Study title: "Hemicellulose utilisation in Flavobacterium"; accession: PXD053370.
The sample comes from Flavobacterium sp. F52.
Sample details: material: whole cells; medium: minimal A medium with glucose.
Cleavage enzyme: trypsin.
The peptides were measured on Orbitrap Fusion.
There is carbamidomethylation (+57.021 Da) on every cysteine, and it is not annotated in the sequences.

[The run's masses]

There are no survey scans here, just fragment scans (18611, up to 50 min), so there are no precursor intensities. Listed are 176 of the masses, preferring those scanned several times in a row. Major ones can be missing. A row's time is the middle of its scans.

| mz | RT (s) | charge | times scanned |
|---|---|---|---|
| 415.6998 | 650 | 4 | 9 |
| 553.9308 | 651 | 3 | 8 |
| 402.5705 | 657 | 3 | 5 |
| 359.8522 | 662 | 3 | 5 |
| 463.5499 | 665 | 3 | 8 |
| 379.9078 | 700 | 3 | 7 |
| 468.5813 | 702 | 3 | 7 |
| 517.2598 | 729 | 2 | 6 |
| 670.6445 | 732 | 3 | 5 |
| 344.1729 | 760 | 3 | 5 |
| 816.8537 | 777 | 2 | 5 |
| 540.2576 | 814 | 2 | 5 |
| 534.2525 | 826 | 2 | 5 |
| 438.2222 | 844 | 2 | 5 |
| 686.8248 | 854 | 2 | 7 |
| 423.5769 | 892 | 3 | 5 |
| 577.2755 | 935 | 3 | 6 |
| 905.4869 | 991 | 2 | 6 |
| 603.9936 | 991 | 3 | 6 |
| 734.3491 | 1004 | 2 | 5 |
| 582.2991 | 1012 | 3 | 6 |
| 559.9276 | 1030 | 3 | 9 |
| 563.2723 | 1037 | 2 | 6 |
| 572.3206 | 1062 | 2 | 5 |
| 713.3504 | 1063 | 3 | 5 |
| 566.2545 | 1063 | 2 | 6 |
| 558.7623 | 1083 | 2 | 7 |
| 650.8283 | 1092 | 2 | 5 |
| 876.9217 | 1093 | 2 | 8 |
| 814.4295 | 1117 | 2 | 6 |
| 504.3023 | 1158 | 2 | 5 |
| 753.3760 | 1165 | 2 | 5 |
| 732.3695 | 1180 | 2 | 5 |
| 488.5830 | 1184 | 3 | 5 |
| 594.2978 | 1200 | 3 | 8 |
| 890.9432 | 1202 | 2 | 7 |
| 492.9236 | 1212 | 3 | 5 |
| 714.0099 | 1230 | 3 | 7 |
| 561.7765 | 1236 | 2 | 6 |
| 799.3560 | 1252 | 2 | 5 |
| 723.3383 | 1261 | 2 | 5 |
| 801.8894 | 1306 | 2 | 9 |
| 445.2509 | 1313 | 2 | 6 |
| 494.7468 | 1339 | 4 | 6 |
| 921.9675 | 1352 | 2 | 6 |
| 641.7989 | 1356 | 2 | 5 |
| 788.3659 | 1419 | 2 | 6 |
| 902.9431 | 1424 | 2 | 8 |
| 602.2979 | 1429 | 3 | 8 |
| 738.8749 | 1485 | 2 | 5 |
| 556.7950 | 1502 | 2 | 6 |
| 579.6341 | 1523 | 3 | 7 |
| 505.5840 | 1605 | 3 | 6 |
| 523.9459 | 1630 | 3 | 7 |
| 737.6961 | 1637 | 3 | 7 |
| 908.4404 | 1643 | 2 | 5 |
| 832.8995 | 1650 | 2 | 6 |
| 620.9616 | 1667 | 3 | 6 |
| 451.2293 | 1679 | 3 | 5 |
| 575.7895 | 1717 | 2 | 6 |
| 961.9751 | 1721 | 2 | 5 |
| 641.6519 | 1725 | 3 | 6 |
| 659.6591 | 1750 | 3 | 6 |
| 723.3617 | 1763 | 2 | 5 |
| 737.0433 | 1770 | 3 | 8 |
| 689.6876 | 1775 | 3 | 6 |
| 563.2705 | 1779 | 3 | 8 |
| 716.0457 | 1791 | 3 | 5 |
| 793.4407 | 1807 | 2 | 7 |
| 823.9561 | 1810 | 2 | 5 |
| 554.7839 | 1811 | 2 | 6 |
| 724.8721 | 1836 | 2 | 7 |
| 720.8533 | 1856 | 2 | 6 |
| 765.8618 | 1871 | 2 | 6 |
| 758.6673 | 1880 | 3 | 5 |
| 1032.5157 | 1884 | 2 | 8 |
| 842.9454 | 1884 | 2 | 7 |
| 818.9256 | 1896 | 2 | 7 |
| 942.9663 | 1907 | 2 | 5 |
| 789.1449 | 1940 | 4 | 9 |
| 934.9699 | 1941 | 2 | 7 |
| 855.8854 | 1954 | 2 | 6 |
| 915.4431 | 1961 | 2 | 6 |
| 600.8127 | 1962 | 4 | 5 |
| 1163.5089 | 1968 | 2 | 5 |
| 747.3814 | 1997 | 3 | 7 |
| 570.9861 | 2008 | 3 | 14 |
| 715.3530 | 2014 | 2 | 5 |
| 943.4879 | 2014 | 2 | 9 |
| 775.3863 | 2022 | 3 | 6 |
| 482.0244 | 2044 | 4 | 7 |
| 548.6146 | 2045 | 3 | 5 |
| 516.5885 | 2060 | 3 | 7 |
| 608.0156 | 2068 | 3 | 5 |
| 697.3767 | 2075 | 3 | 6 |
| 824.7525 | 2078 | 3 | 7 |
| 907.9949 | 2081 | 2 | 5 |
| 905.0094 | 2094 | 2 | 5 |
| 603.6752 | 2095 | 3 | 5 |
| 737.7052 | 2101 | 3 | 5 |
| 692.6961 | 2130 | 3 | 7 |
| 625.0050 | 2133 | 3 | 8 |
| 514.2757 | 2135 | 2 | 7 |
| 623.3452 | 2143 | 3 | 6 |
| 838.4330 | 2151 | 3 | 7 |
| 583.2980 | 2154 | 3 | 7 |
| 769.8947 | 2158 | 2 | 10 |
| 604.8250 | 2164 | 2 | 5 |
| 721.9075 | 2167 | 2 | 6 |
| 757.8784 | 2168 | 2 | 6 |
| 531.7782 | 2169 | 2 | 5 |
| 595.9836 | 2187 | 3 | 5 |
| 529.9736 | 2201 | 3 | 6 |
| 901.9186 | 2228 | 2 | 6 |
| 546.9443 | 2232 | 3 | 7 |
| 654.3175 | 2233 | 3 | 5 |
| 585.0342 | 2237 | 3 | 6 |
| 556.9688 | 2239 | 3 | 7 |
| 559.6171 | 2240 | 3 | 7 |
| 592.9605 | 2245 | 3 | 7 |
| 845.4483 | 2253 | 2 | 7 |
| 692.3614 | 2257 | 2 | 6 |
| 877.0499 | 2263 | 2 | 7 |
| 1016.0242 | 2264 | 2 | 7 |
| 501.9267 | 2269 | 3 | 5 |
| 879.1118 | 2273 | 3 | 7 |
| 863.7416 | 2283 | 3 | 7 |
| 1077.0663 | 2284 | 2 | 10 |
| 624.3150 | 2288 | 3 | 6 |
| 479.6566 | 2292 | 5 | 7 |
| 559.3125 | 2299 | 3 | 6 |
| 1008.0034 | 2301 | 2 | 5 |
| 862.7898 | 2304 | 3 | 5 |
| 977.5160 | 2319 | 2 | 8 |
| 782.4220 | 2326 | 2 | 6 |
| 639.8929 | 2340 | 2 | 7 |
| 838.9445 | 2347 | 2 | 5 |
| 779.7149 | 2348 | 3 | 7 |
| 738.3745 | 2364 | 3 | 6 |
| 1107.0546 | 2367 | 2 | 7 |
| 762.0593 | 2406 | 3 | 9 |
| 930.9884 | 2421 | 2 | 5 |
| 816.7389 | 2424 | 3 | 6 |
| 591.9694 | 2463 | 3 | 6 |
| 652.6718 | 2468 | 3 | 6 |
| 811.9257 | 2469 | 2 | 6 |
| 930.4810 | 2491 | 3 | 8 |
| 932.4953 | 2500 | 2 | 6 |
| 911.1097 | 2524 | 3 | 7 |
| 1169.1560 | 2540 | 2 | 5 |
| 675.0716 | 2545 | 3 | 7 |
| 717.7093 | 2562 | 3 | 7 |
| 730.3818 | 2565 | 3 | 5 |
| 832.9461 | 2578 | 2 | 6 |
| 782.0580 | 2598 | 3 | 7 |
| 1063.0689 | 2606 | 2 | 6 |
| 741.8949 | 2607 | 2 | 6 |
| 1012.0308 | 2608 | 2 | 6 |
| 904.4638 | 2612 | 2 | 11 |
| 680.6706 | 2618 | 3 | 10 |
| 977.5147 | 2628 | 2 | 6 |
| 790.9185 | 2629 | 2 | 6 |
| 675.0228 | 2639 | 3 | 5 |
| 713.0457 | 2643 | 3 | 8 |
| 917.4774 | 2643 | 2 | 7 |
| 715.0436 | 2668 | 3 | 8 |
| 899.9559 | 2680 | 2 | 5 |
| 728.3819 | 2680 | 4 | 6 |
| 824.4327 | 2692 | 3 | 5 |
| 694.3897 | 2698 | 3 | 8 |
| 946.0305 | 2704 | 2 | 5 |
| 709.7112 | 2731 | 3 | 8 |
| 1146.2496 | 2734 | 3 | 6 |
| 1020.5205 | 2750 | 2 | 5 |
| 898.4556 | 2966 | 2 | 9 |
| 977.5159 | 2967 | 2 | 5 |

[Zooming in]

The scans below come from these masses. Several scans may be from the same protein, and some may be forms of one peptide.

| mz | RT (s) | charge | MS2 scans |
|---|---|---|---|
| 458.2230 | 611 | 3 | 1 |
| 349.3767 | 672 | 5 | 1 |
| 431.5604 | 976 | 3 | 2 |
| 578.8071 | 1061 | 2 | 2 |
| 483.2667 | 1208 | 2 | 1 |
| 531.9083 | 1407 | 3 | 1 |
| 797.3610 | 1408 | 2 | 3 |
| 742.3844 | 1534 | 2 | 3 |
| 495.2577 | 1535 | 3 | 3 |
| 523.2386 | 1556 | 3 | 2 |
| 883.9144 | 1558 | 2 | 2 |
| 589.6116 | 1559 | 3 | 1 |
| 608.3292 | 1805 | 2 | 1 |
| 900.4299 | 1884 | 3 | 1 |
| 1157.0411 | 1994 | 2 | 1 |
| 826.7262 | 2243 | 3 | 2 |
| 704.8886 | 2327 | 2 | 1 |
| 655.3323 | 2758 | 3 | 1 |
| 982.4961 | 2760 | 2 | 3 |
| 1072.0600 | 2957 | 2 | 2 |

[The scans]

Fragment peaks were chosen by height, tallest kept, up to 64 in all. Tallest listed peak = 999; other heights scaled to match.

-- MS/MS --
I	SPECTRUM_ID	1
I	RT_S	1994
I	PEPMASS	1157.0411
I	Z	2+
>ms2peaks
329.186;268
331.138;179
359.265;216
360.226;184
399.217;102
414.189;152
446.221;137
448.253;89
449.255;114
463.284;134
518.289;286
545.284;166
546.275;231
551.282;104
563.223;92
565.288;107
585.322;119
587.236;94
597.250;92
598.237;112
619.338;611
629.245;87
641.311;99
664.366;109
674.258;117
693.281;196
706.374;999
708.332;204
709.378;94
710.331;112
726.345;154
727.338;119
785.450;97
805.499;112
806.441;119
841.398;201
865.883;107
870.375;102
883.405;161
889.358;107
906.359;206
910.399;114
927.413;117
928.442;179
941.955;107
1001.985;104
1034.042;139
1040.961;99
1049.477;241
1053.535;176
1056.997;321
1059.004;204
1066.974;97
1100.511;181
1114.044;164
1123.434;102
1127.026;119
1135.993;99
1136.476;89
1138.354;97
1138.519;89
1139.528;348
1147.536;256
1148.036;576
Call: unassigned

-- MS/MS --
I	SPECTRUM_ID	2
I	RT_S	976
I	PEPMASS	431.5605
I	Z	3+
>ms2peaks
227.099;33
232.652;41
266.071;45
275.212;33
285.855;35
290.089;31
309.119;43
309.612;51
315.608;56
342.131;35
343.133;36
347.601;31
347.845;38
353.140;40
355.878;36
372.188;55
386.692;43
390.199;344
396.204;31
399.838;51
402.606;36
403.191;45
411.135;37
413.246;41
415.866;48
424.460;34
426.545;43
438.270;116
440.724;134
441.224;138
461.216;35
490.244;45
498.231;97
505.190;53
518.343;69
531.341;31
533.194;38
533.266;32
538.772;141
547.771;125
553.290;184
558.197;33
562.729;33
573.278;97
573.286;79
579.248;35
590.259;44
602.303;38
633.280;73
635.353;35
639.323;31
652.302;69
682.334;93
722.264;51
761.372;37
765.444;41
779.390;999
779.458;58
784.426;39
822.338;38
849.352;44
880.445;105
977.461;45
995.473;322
Call: VVVDTPEDYKK
Probability: 0.99
Fragment assignments: 275.212 [y2], 342.131 [internal-PED], 390.199 [y6(2+)], 413.246 [b4], 438.270 [y3], 440.724 [y7(2+)], 441.224 [y7(2+) isotope], 498.231 [y8(2+)], 505.190 [internal-PEDY], 538.772 [y9-H2O(2+)], 547.771 [y9(2+)], 553.290 [y4], 682.334 [y5], 761.372 [y6-H2O], 779.390 [y6], 880.445 [y7], 977.461 [y8-H2O], 995.473 [y8]

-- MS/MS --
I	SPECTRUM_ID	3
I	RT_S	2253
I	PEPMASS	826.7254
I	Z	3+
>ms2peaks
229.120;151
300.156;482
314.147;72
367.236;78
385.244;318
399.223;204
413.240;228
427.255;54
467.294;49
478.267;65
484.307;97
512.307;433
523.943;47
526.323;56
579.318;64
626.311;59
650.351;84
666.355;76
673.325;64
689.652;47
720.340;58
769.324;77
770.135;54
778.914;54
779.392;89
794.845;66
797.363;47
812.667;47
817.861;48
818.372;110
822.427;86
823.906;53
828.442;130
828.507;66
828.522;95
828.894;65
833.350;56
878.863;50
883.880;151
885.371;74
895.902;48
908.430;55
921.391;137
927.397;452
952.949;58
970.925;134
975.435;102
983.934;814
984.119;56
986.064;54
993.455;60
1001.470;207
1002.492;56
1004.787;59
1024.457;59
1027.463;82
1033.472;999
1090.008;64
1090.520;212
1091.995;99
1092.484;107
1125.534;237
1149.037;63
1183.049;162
Call: IDAIVISTQHDDFDTEAEM[Oxidation]LAK
Probability: 0.99
Fragment assignments: 229.120 [b2], 300.156 [b3], 385.244 [a4], 399.223 [internal-DAIV], 413.240 [b4], 478.267 [y4], 512.307 [b5], 769.324 [y13(2+)], 833.350 [y14(2+)], 883.880 [y15(2+)], 908.430 [y8], 927.397 [y16(2+)], 975.435 [y17-NH3(2+)], 983.934 [y17(2+)], 1001.470 [y18-CH4SO(2+)], 1024.457 [y18-H2O(2+)], 1033.472 [y18(2+)], 1090.008 [y19(2+)], 1125.534 [y20(2+)], 1183.049 [y21(2+)]

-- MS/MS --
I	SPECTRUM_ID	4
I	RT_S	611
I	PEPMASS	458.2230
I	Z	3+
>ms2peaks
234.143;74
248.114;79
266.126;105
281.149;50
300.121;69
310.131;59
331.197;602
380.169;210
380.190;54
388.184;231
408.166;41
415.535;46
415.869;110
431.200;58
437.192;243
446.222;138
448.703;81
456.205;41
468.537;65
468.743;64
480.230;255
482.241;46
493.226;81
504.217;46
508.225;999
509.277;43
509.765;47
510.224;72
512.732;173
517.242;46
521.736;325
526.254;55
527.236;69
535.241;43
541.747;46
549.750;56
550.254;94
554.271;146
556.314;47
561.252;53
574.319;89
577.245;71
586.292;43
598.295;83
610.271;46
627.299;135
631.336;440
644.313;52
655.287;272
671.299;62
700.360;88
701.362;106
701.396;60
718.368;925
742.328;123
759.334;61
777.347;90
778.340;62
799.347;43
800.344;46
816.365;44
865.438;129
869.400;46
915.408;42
Call: GAHGGGAFSGKDPSK
Probability: 0.99
Fragment assignments: 234.143 [y2], 248.114 [b3-H2O], 266.126 [b3], 331.197 [y3], 380.169 [b5], 388.184 [internal-SGKD], 415.535 [y13(3+)], 437.192 [b6], 446.222 [y4], 468.743 [y9(2+)], 480.230 [a7], 508.225 [b7], 512.732 [b12-H2O(2+)], 517.242 [y11-NH3(2+)], 521.736 [b12(2+)], 554.271 [y12(2+)], 556.314 [y5-H2O], 561.252 [b13-H2O(2+)], 574.319 [y5], 627.299 [a8], 631.336 [y6], 655.287 [b8], 700.360 [y7-H2O], 718.368 [y7], 742.328 [b9], 799.347 [b10], 865.438 [y8]

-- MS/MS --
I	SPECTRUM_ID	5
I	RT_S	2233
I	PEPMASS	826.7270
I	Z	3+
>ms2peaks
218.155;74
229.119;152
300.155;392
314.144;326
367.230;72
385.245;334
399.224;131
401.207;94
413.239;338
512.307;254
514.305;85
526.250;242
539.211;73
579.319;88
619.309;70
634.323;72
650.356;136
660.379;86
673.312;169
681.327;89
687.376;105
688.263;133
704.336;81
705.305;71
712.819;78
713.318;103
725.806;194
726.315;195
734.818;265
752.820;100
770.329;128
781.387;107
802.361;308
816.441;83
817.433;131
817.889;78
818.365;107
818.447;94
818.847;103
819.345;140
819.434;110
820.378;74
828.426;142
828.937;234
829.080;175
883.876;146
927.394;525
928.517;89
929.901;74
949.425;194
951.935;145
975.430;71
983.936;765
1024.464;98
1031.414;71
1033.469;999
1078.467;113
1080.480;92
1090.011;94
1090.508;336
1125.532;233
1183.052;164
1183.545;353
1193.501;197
The same precursor as scan 3 and at about the same time. Recurring here: scan 3's b5, y15(2+), y16(2+), y17(2+), y18(2+), y19(2+), y20(2+) and y21(2+).
Call: IDAIVISTQHDDFDTEAEM[Oxidation]LAK
Probability: 0.90
Fragment assignments: 229.119 [b2], 300.155 [b3], 385.245 [a4], 399.224 [internal-DAIV], 413.239 [b4], 512.307 [b5], 883.876 [y15(2+)], 927.394 [y16(2+)], 951.935 [y17-CH4SO(2+)], 975.430 [y17-NH3(2+)], 983.936 [y17(2+)], 1024.464 [y18-H2O(2+)], 1033.469 [y18(2+)], 1090.011 [y19(2+)], 1125.532 [y20(2+)], 1183.052 [y21(2+)], 1183.545 [y21(2+) isotope]
Likely co-fragmented peptide: NAQFDEFEFSYEK (2+, m/z 827.36): 314.144 [b3], 526.250 [y4], 802.361 [y6], 949.425 [y7], 1078.467 [y8], 1193.501 [y9]

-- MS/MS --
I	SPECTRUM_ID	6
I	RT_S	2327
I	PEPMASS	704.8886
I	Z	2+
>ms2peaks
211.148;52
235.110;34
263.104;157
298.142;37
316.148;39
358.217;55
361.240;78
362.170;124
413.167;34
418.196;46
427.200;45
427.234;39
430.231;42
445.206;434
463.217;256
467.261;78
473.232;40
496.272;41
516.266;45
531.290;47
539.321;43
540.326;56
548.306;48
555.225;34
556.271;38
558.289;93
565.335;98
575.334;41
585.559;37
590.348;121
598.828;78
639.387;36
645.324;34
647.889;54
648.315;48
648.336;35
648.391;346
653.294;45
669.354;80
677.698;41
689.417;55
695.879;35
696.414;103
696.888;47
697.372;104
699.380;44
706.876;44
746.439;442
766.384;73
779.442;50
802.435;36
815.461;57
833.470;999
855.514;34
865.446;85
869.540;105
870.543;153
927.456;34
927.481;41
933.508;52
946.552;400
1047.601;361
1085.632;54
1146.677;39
Call: FDVTISGVTQTLK
Probability: 0.99
Fragment assignments: 235.110 [a2], 263.104 [b2], 316.148 [internal-DVT], 361.240 [y3], 362.170 [b3], 430.231 [internal-VTQT], 445.206 [b4-H2O], 463.217 [b4], 558.289 [b5-H2O], 590.348 [y5], 645.324 [b6-H2O], 689.417 [y6], 695.879 [precursor-H2O(2+)], 746.439 [y7], 815.461 [y8-H2O], 833.470 [y8], 946.552 [y9], 1047.601 [y10], 1146.677 [y11]

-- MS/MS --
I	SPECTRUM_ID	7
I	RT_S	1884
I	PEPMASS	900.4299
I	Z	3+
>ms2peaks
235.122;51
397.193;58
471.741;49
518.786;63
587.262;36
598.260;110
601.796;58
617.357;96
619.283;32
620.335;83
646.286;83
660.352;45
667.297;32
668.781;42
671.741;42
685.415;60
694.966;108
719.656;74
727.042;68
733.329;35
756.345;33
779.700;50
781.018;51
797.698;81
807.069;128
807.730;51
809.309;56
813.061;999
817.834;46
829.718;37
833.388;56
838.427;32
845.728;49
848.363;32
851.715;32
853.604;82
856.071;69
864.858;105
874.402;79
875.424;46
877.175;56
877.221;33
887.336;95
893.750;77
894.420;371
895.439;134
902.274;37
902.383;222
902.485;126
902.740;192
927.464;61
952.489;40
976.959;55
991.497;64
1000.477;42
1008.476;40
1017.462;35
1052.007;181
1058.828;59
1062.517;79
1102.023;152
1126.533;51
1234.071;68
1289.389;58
Call: FDPHTSYFAPEEKDRFDVNISGK
Probability: 0.60
Fragment assignments: 598.260 [b5], 617.357 [y6], 667.297 [b6-H2O], 813.061 [y21(3+)], 848.363 [b7], 894.420 [precursor-H2O(3+)], 1102.023 [y19(2+)]

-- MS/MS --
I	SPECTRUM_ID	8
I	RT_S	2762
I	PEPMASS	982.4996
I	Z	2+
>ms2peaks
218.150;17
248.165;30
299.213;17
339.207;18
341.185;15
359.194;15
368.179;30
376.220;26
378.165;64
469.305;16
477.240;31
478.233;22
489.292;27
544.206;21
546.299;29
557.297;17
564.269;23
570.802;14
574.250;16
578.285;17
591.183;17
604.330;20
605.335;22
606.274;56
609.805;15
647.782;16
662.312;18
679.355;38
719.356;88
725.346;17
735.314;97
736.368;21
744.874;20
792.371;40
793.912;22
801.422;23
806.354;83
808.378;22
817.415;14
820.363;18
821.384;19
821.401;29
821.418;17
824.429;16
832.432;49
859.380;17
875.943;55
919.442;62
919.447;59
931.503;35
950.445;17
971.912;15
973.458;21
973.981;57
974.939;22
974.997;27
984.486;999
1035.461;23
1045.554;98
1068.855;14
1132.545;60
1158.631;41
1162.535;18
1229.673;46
Call: DVYVEEALNVLDDLQTK
Probability: 0.99
Fragment assignments: 248.165 [y2], 359.194 [y3-NH3], 376.220 [y3], 378.165 [b3], 477.240 [b4], 578.285 [a5], 604.330 [y5], 606.274 [b5], 719.356 [y6], 735.314 [b6], 793.912 [y14(2+)], 806.354 [b7], 832.432 [y7], 919.442 [b8], 931.503 [y8], 973.981 [precursor-NH3(2+)], 1045.554 [y9], 1132.545 [b10], 1158.631 [y10], 1229.673 [y11]

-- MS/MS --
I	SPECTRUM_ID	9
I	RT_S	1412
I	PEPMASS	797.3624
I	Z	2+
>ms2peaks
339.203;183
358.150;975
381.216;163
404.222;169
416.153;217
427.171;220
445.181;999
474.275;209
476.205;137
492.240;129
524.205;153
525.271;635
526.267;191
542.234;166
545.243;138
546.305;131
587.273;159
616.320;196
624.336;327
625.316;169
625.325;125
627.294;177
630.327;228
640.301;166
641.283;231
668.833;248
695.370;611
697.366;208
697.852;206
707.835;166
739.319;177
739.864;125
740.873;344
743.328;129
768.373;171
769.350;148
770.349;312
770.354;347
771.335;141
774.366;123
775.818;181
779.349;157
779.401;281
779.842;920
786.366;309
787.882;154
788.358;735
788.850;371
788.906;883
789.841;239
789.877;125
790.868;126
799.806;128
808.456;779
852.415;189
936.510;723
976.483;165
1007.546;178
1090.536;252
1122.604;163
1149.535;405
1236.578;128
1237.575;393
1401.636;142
Call: GHYSPAEINDEFSK
Probability: 0.90
Fragment assignments: 358.150 [b3], 381.216 [y3], 427.171 [b4-H2O], 445.181 [b4], 492.240 [y4-H2O], 542.234 [b5], 739.319 [y6], 788.358 [precursor-H2O(2+)], 788.850 [precursor-NH3(2+)], 852.415 [y7], 1149.535 [y10], 1236.578 [y11]

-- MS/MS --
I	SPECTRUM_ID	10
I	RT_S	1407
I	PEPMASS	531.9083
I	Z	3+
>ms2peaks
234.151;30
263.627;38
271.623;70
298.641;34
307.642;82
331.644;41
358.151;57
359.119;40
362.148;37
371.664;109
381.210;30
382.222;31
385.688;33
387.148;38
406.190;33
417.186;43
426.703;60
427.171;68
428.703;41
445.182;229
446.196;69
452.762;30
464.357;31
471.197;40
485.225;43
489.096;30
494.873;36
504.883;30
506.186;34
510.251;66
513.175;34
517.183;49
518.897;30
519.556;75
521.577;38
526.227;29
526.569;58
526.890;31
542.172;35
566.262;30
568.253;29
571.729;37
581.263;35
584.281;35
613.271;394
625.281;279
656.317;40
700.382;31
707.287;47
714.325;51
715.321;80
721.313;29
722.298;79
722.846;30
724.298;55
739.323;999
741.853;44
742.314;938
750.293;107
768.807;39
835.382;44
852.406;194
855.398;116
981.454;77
The same neutral mass as scan 9, at another charge and at about the same time. Shared peaks include that scan's b3, b4, y3, y6 and y7.
Call: GHYSPAEINDEFSK
Probability: 0.99
Fragment assignments: 271.623 [b5(2+)], 358.151 [b3], 359.119 [internal-NDE], 371.664 [b7(2+)], 381.210 [y3], 417.186 [a4], 426.703 [y7(2+)], 427.171 [b4-H2O], 445.182 [b4], 485.225 [b9(2+)], 506.186 [internal-NDEF], 510.251 [y4], 526.227 [precursor-NH3(3+)], 566.262 [y10-H2O(2+)], 613.271 [b6], 625.281 [y5], 721.313 [y6-H2O], 722.298 [y6-NH3], 724.298 [b13(2+)], 739.323 [y6], 742.314 [b7], 835.382 [y7-NH3], 852.406 [y7], 855.398 [b8], 981.454 [y8]

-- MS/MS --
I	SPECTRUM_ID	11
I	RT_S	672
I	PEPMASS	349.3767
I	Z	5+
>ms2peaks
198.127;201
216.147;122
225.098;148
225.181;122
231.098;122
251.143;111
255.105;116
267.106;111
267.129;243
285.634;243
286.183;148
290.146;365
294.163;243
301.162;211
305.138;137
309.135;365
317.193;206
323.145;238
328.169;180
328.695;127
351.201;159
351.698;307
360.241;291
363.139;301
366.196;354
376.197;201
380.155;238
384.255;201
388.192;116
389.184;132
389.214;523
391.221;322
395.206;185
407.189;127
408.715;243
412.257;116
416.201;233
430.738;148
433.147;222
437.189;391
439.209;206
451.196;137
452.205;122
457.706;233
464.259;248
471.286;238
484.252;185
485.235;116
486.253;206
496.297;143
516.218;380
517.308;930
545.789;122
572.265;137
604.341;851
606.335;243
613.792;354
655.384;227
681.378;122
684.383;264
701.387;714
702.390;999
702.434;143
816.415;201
Against scan 4, the neutral mass is about 370.20 Da heavier. The peaks in common include that scan's b6. Shifted by that mass: that scan's y2 to 604.341 (y5 here), y3 to 701.387 (y6 here), y4 to 816.415 (y7 here).
Call: GAHGGGAFSGKDPSKVDR
Probability: 0.90
Fragment assignments: 290.146 [y2], 294.163 [y5-NH3(2+)], 305.138 [b4-H2O], 323.145 [b4], 351.201 [y6(2+)], 389.214 [y3], 408.715 [y7(2+)], 412.257 [internal-PSKV], 437.189 [b6], 517.308 [y4], 604.341 [y5], 701.387 [y6], 816.415 [y7]

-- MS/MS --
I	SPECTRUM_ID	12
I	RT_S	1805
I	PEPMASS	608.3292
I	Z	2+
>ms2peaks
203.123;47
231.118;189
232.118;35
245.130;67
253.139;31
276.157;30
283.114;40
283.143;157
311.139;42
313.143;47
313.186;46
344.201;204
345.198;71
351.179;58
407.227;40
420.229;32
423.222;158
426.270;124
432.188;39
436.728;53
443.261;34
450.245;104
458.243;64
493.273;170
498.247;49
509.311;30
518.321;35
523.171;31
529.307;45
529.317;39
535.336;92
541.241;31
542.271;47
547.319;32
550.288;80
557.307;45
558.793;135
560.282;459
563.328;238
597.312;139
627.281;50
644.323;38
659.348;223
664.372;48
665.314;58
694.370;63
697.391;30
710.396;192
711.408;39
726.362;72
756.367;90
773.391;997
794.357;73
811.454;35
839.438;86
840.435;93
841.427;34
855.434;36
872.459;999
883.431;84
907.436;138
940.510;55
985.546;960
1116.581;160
Call: VMLVNVHFEK
Probability: 0.99
Fragment assignments: 203.123 [a2], 231.118 [b2], 245.130 [internal-ML], 276.157 [y2], 313.186 [internal-VNV], 344.201 [b3], 351.179 [internal-NVH], 423.222 [y3], 426.270 [internal-LVNV], 436.728 [y7(2+)], 443.261 [b4], 450.245 [internal-VNVH], 458.243 [internal-MLVN], 493.273 [y8(2+)], 498.247 [internal-NVHF], 529.317 [a5], 542.271 [y4-H2O], 550.288 [y9-NH3(2+)], 557.307 [b5], 558.793 [y9(2+)], 560.282 [y4], 659.348 [y5], 756.367 [y6-NH3], 773.391 [y6], 855.434 [y7-NH3], 872.459 [y7], 940.510 [b8], 985.546 [y8], 1116.581 [y9]

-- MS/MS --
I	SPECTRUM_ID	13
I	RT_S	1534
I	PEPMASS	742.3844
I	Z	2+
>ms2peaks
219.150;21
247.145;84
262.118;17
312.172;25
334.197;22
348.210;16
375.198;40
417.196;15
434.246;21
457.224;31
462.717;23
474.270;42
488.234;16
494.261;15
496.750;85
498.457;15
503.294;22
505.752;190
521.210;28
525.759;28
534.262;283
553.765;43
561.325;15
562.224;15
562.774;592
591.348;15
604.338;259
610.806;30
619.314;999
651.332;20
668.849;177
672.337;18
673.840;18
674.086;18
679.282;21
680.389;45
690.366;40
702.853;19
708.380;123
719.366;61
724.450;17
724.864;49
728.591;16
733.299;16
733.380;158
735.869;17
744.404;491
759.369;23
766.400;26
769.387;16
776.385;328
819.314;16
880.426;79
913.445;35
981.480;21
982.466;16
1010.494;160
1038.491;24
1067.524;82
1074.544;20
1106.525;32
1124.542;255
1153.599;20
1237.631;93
Call: FVIGGPHGDTGLTGR
Probability: 0.99
Fragment assignments: 219.150 [a2], 247.145 [b2], 457.224 [y9(2+)], 474.270 [b5], 496.750 [y10-H2O(2+)], 503.294 [y5], 505.752 [y10(2+)], 534.262 [y11(2+)], 553.765 [y12-H2O(2+)], 562.774 [y12(2+)], 604.338 [y6], 610.806 [y13-NH3(2+)], 619.314 [y13(2+)], 668.849 [y14(2+)], 680.389 [a7], 690.366 [b7-H2O], 708.380 [b7], 719.366 [y7], 733.380 [precursor-H2O(2+)], 759.369 [y8-NH3], 776.385 [y8], 880.426 [b9], 913.445 [y9], 981.480 [b10], 1010.494 [y10], 1038.491 [b11], 1067.524 [y11], 1106.525 [y12-H2O], 1124.542 [y12], 1237.631 [y13]

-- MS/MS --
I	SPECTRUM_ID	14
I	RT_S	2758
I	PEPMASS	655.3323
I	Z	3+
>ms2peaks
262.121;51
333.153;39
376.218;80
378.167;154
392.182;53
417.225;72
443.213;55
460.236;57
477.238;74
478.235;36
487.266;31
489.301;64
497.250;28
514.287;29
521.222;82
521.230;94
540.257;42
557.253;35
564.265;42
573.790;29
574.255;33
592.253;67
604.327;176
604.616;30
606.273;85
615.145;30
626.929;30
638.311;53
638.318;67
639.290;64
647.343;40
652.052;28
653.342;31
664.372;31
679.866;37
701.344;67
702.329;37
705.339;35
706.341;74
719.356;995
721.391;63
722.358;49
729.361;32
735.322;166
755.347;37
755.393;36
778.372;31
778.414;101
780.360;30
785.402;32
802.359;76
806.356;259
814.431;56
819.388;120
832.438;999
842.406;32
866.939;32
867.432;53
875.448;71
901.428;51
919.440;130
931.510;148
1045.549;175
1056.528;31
Same neutral mass as scan 8, in a different charge state and at about the same time. The peaks in common include that scan's b7, b8, y3, y5, y6, y7, y8 and y9.
Call: DVYVEEALNVLDDLQTK
Probability: 0.99
Fragment assignments: 376.218 [y3], 378.167 [b3], 392.182 [internal-YVE], 443.213 [internal-EEAL], 477.238 [b4], 489.301 [y4], 521.222 [internal-YVEE], 604.327 [y5], 606.273 [b5], 679.866 [y12(2+)], 701.344 [y6-H2O], 702.329 [y6-NH3], 719.356 [y6], 735.322 [b6], 785.402 [y14-NH3(2+)], 806.356 [b7], 814.431 [y7-H2O], 832.438 [y7], 866.939 [y15-NH3(2+)], 875.448 [y15(2+)], 901.428 [b8-H2O], 919.440 [b8], 931.510 [y8], 1045.549 [y9]

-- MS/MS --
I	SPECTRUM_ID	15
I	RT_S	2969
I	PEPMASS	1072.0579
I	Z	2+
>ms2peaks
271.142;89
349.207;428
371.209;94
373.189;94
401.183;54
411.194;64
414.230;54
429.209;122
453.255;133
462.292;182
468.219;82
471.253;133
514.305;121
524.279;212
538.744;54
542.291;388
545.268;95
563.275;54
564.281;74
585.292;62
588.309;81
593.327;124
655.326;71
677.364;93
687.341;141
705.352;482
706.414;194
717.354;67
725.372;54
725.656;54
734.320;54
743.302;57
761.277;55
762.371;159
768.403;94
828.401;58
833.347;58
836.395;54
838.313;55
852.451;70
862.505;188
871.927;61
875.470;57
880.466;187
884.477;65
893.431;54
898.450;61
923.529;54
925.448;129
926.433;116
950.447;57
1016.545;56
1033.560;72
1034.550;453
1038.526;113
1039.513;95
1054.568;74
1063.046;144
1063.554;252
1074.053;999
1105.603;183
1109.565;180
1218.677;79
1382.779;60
Call: none found
A peptide near this m/z would explain some peaks: GAAASALYGYLAGNGVLMITTK (2+, m/z 1071.56): 271.142 [b4], 349.207 [y3], 429.209 [b6], 462.292 [y4], 542.291 [b7], 705.352 [b8], 706.414 [y6], 862.505 [y8], 925.448 [b10], 1038.526 [b11], 1109.565 [b12]

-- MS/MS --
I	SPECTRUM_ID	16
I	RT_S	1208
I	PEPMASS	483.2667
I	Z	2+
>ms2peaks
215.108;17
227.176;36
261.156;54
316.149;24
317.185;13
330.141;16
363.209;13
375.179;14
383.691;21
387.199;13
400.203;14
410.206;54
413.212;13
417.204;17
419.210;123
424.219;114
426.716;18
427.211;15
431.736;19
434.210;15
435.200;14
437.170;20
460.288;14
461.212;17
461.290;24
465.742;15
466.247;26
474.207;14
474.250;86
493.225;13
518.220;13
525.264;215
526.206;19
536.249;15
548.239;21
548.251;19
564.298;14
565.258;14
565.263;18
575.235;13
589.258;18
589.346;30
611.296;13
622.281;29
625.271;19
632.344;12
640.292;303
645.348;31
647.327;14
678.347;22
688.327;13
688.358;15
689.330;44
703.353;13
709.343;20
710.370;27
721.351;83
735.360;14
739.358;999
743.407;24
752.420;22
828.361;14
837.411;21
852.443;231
Call: IIVDTYGGK
Probability: 0.99
Fragment assignments: 227.176 [b2], 261.156 [y3], 316.149 [internal-VDT], 424.219 [y4], 525.264 [y5], 622.281 [y6-H2O], 640.292 [y6], 721.351 [y7-H2O], 739.358 [y7], 852.443 [y8]

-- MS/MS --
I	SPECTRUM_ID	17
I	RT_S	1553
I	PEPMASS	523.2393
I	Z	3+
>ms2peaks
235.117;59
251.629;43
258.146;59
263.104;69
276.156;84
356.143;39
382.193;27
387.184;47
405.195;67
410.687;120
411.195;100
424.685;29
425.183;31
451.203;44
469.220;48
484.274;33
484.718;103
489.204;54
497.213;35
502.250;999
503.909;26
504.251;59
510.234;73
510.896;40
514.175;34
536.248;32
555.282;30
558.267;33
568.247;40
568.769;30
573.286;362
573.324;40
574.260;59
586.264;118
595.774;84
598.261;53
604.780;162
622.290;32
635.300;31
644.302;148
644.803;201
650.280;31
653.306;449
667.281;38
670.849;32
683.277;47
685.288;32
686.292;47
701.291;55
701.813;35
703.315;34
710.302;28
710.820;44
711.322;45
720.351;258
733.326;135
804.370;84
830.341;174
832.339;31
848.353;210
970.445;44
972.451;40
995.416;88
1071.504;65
Call: FDPHTSYFAPEEK
Probability: 0.99
Fragment assignments: 235.117 [internal-PH], 251.629 [y4(2+)], 258.146 [y2-H2O], 263.104 [b2], 276.156 [y2], 356.143 [internal-PEE], 387.184 [y3-H2O], 405.195 [y3], 424.685 [b7(2+)], 425.183 [b7(2+) isotope], 469.220 [a4], 489.204 [b8-H2O(2+)], 497.213 [b4], 502.250 [y4], 536.248 [y9(2+)], 555.282 [y5-H2O], 573.286 [y5], 586.264 [internal-PHTSY], 595.774 [y10-H2O(2+)], 598.261 [b5], 604.780 [y10(2+)], 644.302 [y11-H2O(2+)], 644.803 [y11-NH3(2+)], 653.306 [y11(2+)], 667.281 [b6-H2O], 685.288 [b6], 701.813 [y12-H2O(2+)], 710.820 [y12(2+)], 711.322 [y12(2+) isotope], 720.351 [y6], 733.326 [internal-PHTSYF], 830.341 [b7-H2O], 848.353 [b7], 970.445 [y8], 995.416 [b8], 1071.504 [y9]

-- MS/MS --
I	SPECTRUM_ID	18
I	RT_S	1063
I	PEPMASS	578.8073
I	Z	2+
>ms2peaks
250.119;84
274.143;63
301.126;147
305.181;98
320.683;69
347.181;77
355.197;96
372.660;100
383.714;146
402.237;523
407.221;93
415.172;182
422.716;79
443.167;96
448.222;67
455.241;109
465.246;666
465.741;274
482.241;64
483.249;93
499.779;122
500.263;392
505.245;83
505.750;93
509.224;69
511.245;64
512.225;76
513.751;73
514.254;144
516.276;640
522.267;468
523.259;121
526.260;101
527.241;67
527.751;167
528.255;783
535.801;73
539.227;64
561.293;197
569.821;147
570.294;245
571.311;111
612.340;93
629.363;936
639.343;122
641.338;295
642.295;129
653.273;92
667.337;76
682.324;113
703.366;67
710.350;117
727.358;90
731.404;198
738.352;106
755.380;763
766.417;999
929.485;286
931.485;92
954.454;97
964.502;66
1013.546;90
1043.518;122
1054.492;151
Call: INYHINPTGK
Probability: 0.99
Fragment assignments: 301.126 [internal-YH], 305.181 [y3], 383.714 [y7(2+)], 402.237 [y4], 415.172 [internal-NYH], 465.246 [y8(2+)], 500.263 [a4], 505.750 [b9(2+)], 513.751 [y9-NH3(2+)], 516.276 [y5], 522.267 [y9(2+)], 528.255 [b4], 570.294 [precursor-NH3(2+)], 612.340 [y6-NH3], 629.363 [y6], 641.338 [b5], 738.352 [b6-NH3], 755.380 [b6], 766.417 [y7], 929.485 [y8], 1043.518 [y9]

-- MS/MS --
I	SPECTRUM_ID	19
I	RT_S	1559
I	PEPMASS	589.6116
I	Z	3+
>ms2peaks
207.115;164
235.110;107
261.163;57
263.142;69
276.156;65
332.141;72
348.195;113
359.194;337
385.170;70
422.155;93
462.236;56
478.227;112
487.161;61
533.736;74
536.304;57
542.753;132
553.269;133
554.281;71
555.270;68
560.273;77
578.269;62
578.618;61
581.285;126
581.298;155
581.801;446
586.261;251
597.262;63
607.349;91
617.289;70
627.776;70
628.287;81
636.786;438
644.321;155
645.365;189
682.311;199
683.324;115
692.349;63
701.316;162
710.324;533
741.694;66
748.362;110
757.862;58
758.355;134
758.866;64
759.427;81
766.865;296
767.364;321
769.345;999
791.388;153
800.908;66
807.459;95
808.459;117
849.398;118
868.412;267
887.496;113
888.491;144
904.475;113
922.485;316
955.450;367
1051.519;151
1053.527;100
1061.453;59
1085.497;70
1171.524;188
Call: AYLFTSESVSEGHPDK
Probability: 0.99
Fragment assignments: 207.115 [a2], 235.110 [b2], 348.195 [b3], 359.194 [y3], 385.170 [y7(2+)], 478.227 [y9(2+)], 533.736 [y10-H2O(2+)], 542.753 [y10(2+)], 553.269 [y5], 586.261 [y11(2+)], 627.776 [y12-H2O(2+)], 628.287 [y12-NH3(2+)], 636.786 [y12(2+)], 682.311 [y6], 701.316 [y13-H2O(2+)], 710.324 [y13(2+)], 757.862 [y14-H2O(2+)], 758.355 [y14-NH3(2+)], 766.865 [y14(2+)], 767.364 [y14(2+) isotope], 769.345 [y7], 868.412 [y8], 955.450 [y9], 1085.497 [b10], 1171.524 [y11]
Likely co-fragmented peptide: KEDSIAFLEK (2+, m/z 590.31): 276.156 [y2], 536.304 [y4], 607.349 [y5], 644.321 [b6], 791.388 [b7], 807.459 [y7], 904.475 [b8], 922.485 [y8]

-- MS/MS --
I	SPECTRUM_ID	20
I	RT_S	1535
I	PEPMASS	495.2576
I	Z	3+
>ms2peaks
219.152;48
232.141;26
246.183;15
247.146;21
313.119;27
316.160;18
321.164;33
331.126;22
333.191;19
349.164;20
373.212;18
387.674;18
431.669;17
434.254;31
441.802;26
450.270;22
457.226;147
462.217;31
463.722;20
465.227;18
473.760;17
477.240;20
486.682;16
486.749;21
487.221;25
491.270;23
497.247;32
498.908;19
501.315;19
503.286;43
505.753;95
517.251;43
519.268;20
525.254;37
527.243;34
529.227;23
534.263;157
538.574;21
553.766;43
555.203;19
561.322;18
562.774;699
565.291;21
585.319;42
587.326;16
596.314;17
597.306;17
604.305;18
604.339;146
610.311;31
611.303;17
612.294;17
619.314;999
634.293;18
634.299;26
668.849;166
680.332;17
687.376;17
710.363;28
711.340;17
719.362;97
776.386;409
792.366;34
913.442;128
Same neutral mass as scan 13, in a different charge state and at about the same time. The peaks in common include that scan's y8, y9, y9(2+), y10(2+), y11(2+), y12(2+), y13(2+) and y14(2+).
Call: FVIGGPHGDTGLTGR
Probability: 0.99
Fragment assignments: 232.141 [y2], 247.146 [b2], 316.160 [y3-NH3], 331.126 [internal-GDTG], 457.226 [y9(2+)], 503.286 [y5], 505.753 [y10(2+)], 525.254 [y11-H2O(2+)], 534.263 [y11(2+)], 553.766 [y12-H2O(2+)], 562.774 [y12(2+)], 604.339 [y6], 610.311 [y13-H2O(2+)], 619.314 [y13(2+)], 668.849 [y14(2+)], 719.362 [y7], 776.386 [y8], 913.442 [y9]

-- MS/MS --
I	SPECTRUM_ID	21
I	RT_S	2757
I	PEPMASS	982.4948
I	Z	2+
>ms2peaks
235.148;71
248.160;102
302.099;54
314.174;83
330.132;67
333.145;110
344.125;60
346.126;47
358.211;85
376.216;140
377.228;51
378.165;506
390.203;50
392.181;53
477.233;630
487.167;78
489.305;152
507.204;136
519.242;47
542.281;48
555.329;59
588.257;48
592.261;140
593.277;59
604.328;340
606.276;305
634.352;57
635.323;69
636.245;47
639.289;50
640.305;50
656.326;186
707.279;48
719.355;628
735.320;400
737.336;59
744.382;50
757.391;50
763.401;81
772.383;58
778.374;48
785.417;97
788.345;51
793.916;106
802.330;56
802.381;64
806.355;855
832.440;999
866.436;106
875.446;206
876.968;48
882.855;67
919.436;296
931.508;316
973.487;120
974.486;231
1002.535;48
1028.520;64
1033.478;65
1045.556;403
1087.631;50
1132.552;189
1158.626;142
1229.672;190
The same neutral mass as scan 14, in a different charge state and at about the same time. The peaks in common include that scan's y3, y4, y5, y6, y7, y8, y9 and y15(2+).
Call: DVYVEEALNVLDDLQTK
Probability: 0.99
Fragment assignments: 248.160 [y2], 358.211 [y3-H2O], 376.216 [y3], 378.165 [b3], 392.181 [internal-YVE], 477.233 [b4], 489.305 [y4], 604.328 [y5], 606.276 [b5], 719.355 [y6], 735.320 [b6], 744.382 [y13(2+)], 788.345 [b7-H2O], 793.916 [y14(2+)], 806.355 [b7], 832.440 [y7], 866.436 [y15-H2O(2+)], 875.446 [y15(2+)], 919.436 [b8], 931.508 [y8], 973.487 [precursor-H2O(2+)], 1028.520 [y9-NH3], 1033.478 [b9], 1045.556 [y9], 1132.552 [b10], 1158.626 [y10], 1229.672 [y11]

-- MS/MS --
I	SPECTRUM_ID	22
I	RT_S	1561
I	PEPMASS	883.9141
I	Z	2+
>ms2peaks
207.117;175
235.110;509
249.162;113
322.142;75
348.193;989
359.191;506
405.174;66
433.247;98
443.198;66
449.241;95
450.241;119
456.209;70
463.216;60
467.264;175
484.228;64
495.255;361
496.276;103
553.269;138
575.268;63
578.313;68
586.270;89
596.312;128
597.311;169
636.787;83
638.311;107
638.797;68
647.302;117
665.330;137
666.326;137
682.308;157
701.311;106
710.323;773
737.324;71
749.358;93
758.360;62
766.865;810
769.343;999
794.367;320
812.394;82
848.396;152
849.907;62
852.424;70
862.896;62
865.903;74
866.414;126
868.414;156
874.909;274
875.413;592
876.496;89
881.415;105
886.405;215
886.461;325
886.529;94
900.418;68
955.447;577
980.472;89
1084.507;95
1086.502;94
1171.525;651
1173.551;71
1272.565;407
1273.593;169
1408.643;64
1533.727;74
The same neutral mass as scan 19, at another charge and at about the same time. The peaks in common include that scan's y7, y8, y9, y11, y11(2+), y12(2+), y13(2+) and y14(2+).
Call: AYLFTSESVSEGHPDK
Probability: 0.99
Fragment assignments: 207.117 [a2], 235.110 [b2], 348.193 [b3], 359.191 [y3], 449.241 [internal-LFTS], 467.264 [a4], 495.255 [b4], 553.269 [y5], 586.270 [y11(2+)], 596.312 [b5], 636.787 [y12(2+)], 665.330 [b6-H2O], 682.308 [y6], 701.311 [y13-H2O(2+)], 710.323 [y13(2+)], 758.360 [y14-NH3(2+)], 766.865 [y14(2+)], 769.343 [y7], 794.367 [b7-H2O], 812.394 [b7], 848.396 [y15(2+)], 868.414 [y8], 874.909 [precursor-H2O(2+)], 875.413 [precursor-NH3(2+)], 881.415 [b8-H2O], 955.447 [y9], 980.472 [b9-H2O], 1084.507 [y10], 1171.525 [y11], 1272.565 [y12], 1408.643 [b13]

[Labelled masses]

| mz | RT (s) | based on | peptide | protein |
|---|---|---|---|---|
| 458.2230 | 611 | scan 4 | GAHGGGAFSGKDPSK | metK |
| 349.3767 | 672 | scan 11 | GAHGGGAFSGKDPSKVDR | metK |
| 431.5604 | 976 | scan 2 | VVVDTPEDYKK | cytochrome-c oxidase (A0A444VUA0) |
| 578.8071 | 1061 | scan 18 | INYHINPTGK | metK |
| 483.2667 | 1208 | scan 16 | IIVDTYGGK | metK |
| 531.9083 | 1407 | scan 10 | GHYSPAEINDEFSK | Carboxyl-terminal processing protease (A0AAC9GHC2) |
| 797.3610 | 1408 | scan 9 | GHYSPAEINDEFSK | Carboxyl-terminal processing protease (A0AAC9GHC2) |
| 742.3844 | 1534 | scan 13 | FVIGGPHGDTGLTGR | metK |
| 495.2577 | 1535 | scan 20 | FVIGGPHGDTGLTGR | metK |
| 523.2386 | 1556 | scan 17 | FDPHTSYFAPEEK | Carboxyl-terminal processing protease (A0AAC9GHC2) |
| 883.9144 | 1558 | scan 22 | AYLFTSESVSEGHPDK | metK |
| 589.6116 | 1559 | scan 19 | AYLFTSESVSEGHPDK | metK |
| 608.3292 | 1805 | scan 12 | VMLVNVHFEK | Cupin domain protein (A0ABY0LKV9) |
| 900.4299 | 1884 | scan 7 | FDPHTSYFAPEEKDRFDVNISGK (uncertain) | Carboxyl-terminal processing protease (A0AAC9GHC2), if the peptide is right |
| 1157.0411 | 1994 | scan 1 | not assigned | - |
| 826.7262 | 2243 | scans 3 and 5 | IDAIVISTQHDDFDTEAEM[Oxidation]LAK | metK |
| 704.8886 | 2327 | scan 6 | FDVTISGVTQTLK | Cupin domain protein (A0ABY0LKV9) |
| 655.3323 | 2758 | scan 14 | DVYVEEALNVLDDLQTK | Carboxyl-terminal processing protease (A0AAC9GHC2) |
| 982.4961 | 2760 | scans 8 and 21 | DVYVEEALNVLDDLQTK | Carboxyl-terminal processing protease (A0AAC9GHC2) |
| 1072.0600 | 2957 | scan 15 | not assigned | - |

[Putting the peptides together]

- Scans 3, 4, 5, 11, 13, 16, 18, 19, 20 and 22: 7 peptides of S-adenosylmethionine synthase (metK, A0AAC9GIJ6, Flavobacterium anhuiense). These scans cover residues 2-17, 182-203, 231-255 and 257-283 of its 416 residues.
- Scans 6 and 12: 2 peptides of Cupin domain protein (SAMN02927916_1723, A0ABY0LKV9, Flavobacterium anhuiense). These scans cover residues 33-42 and 64-76 of its 113 residues.
- Scans 8, 9, 10, 14, 17 and 21: 3 peptides of Carboxyl-terminal processing protease (prc_2, A0AAC9GHC2, Flavobacterium anhuiense). These scans cover residues 57-70, 244-256 and 692-708 of its 727 residues. Scan 7 may belong here too.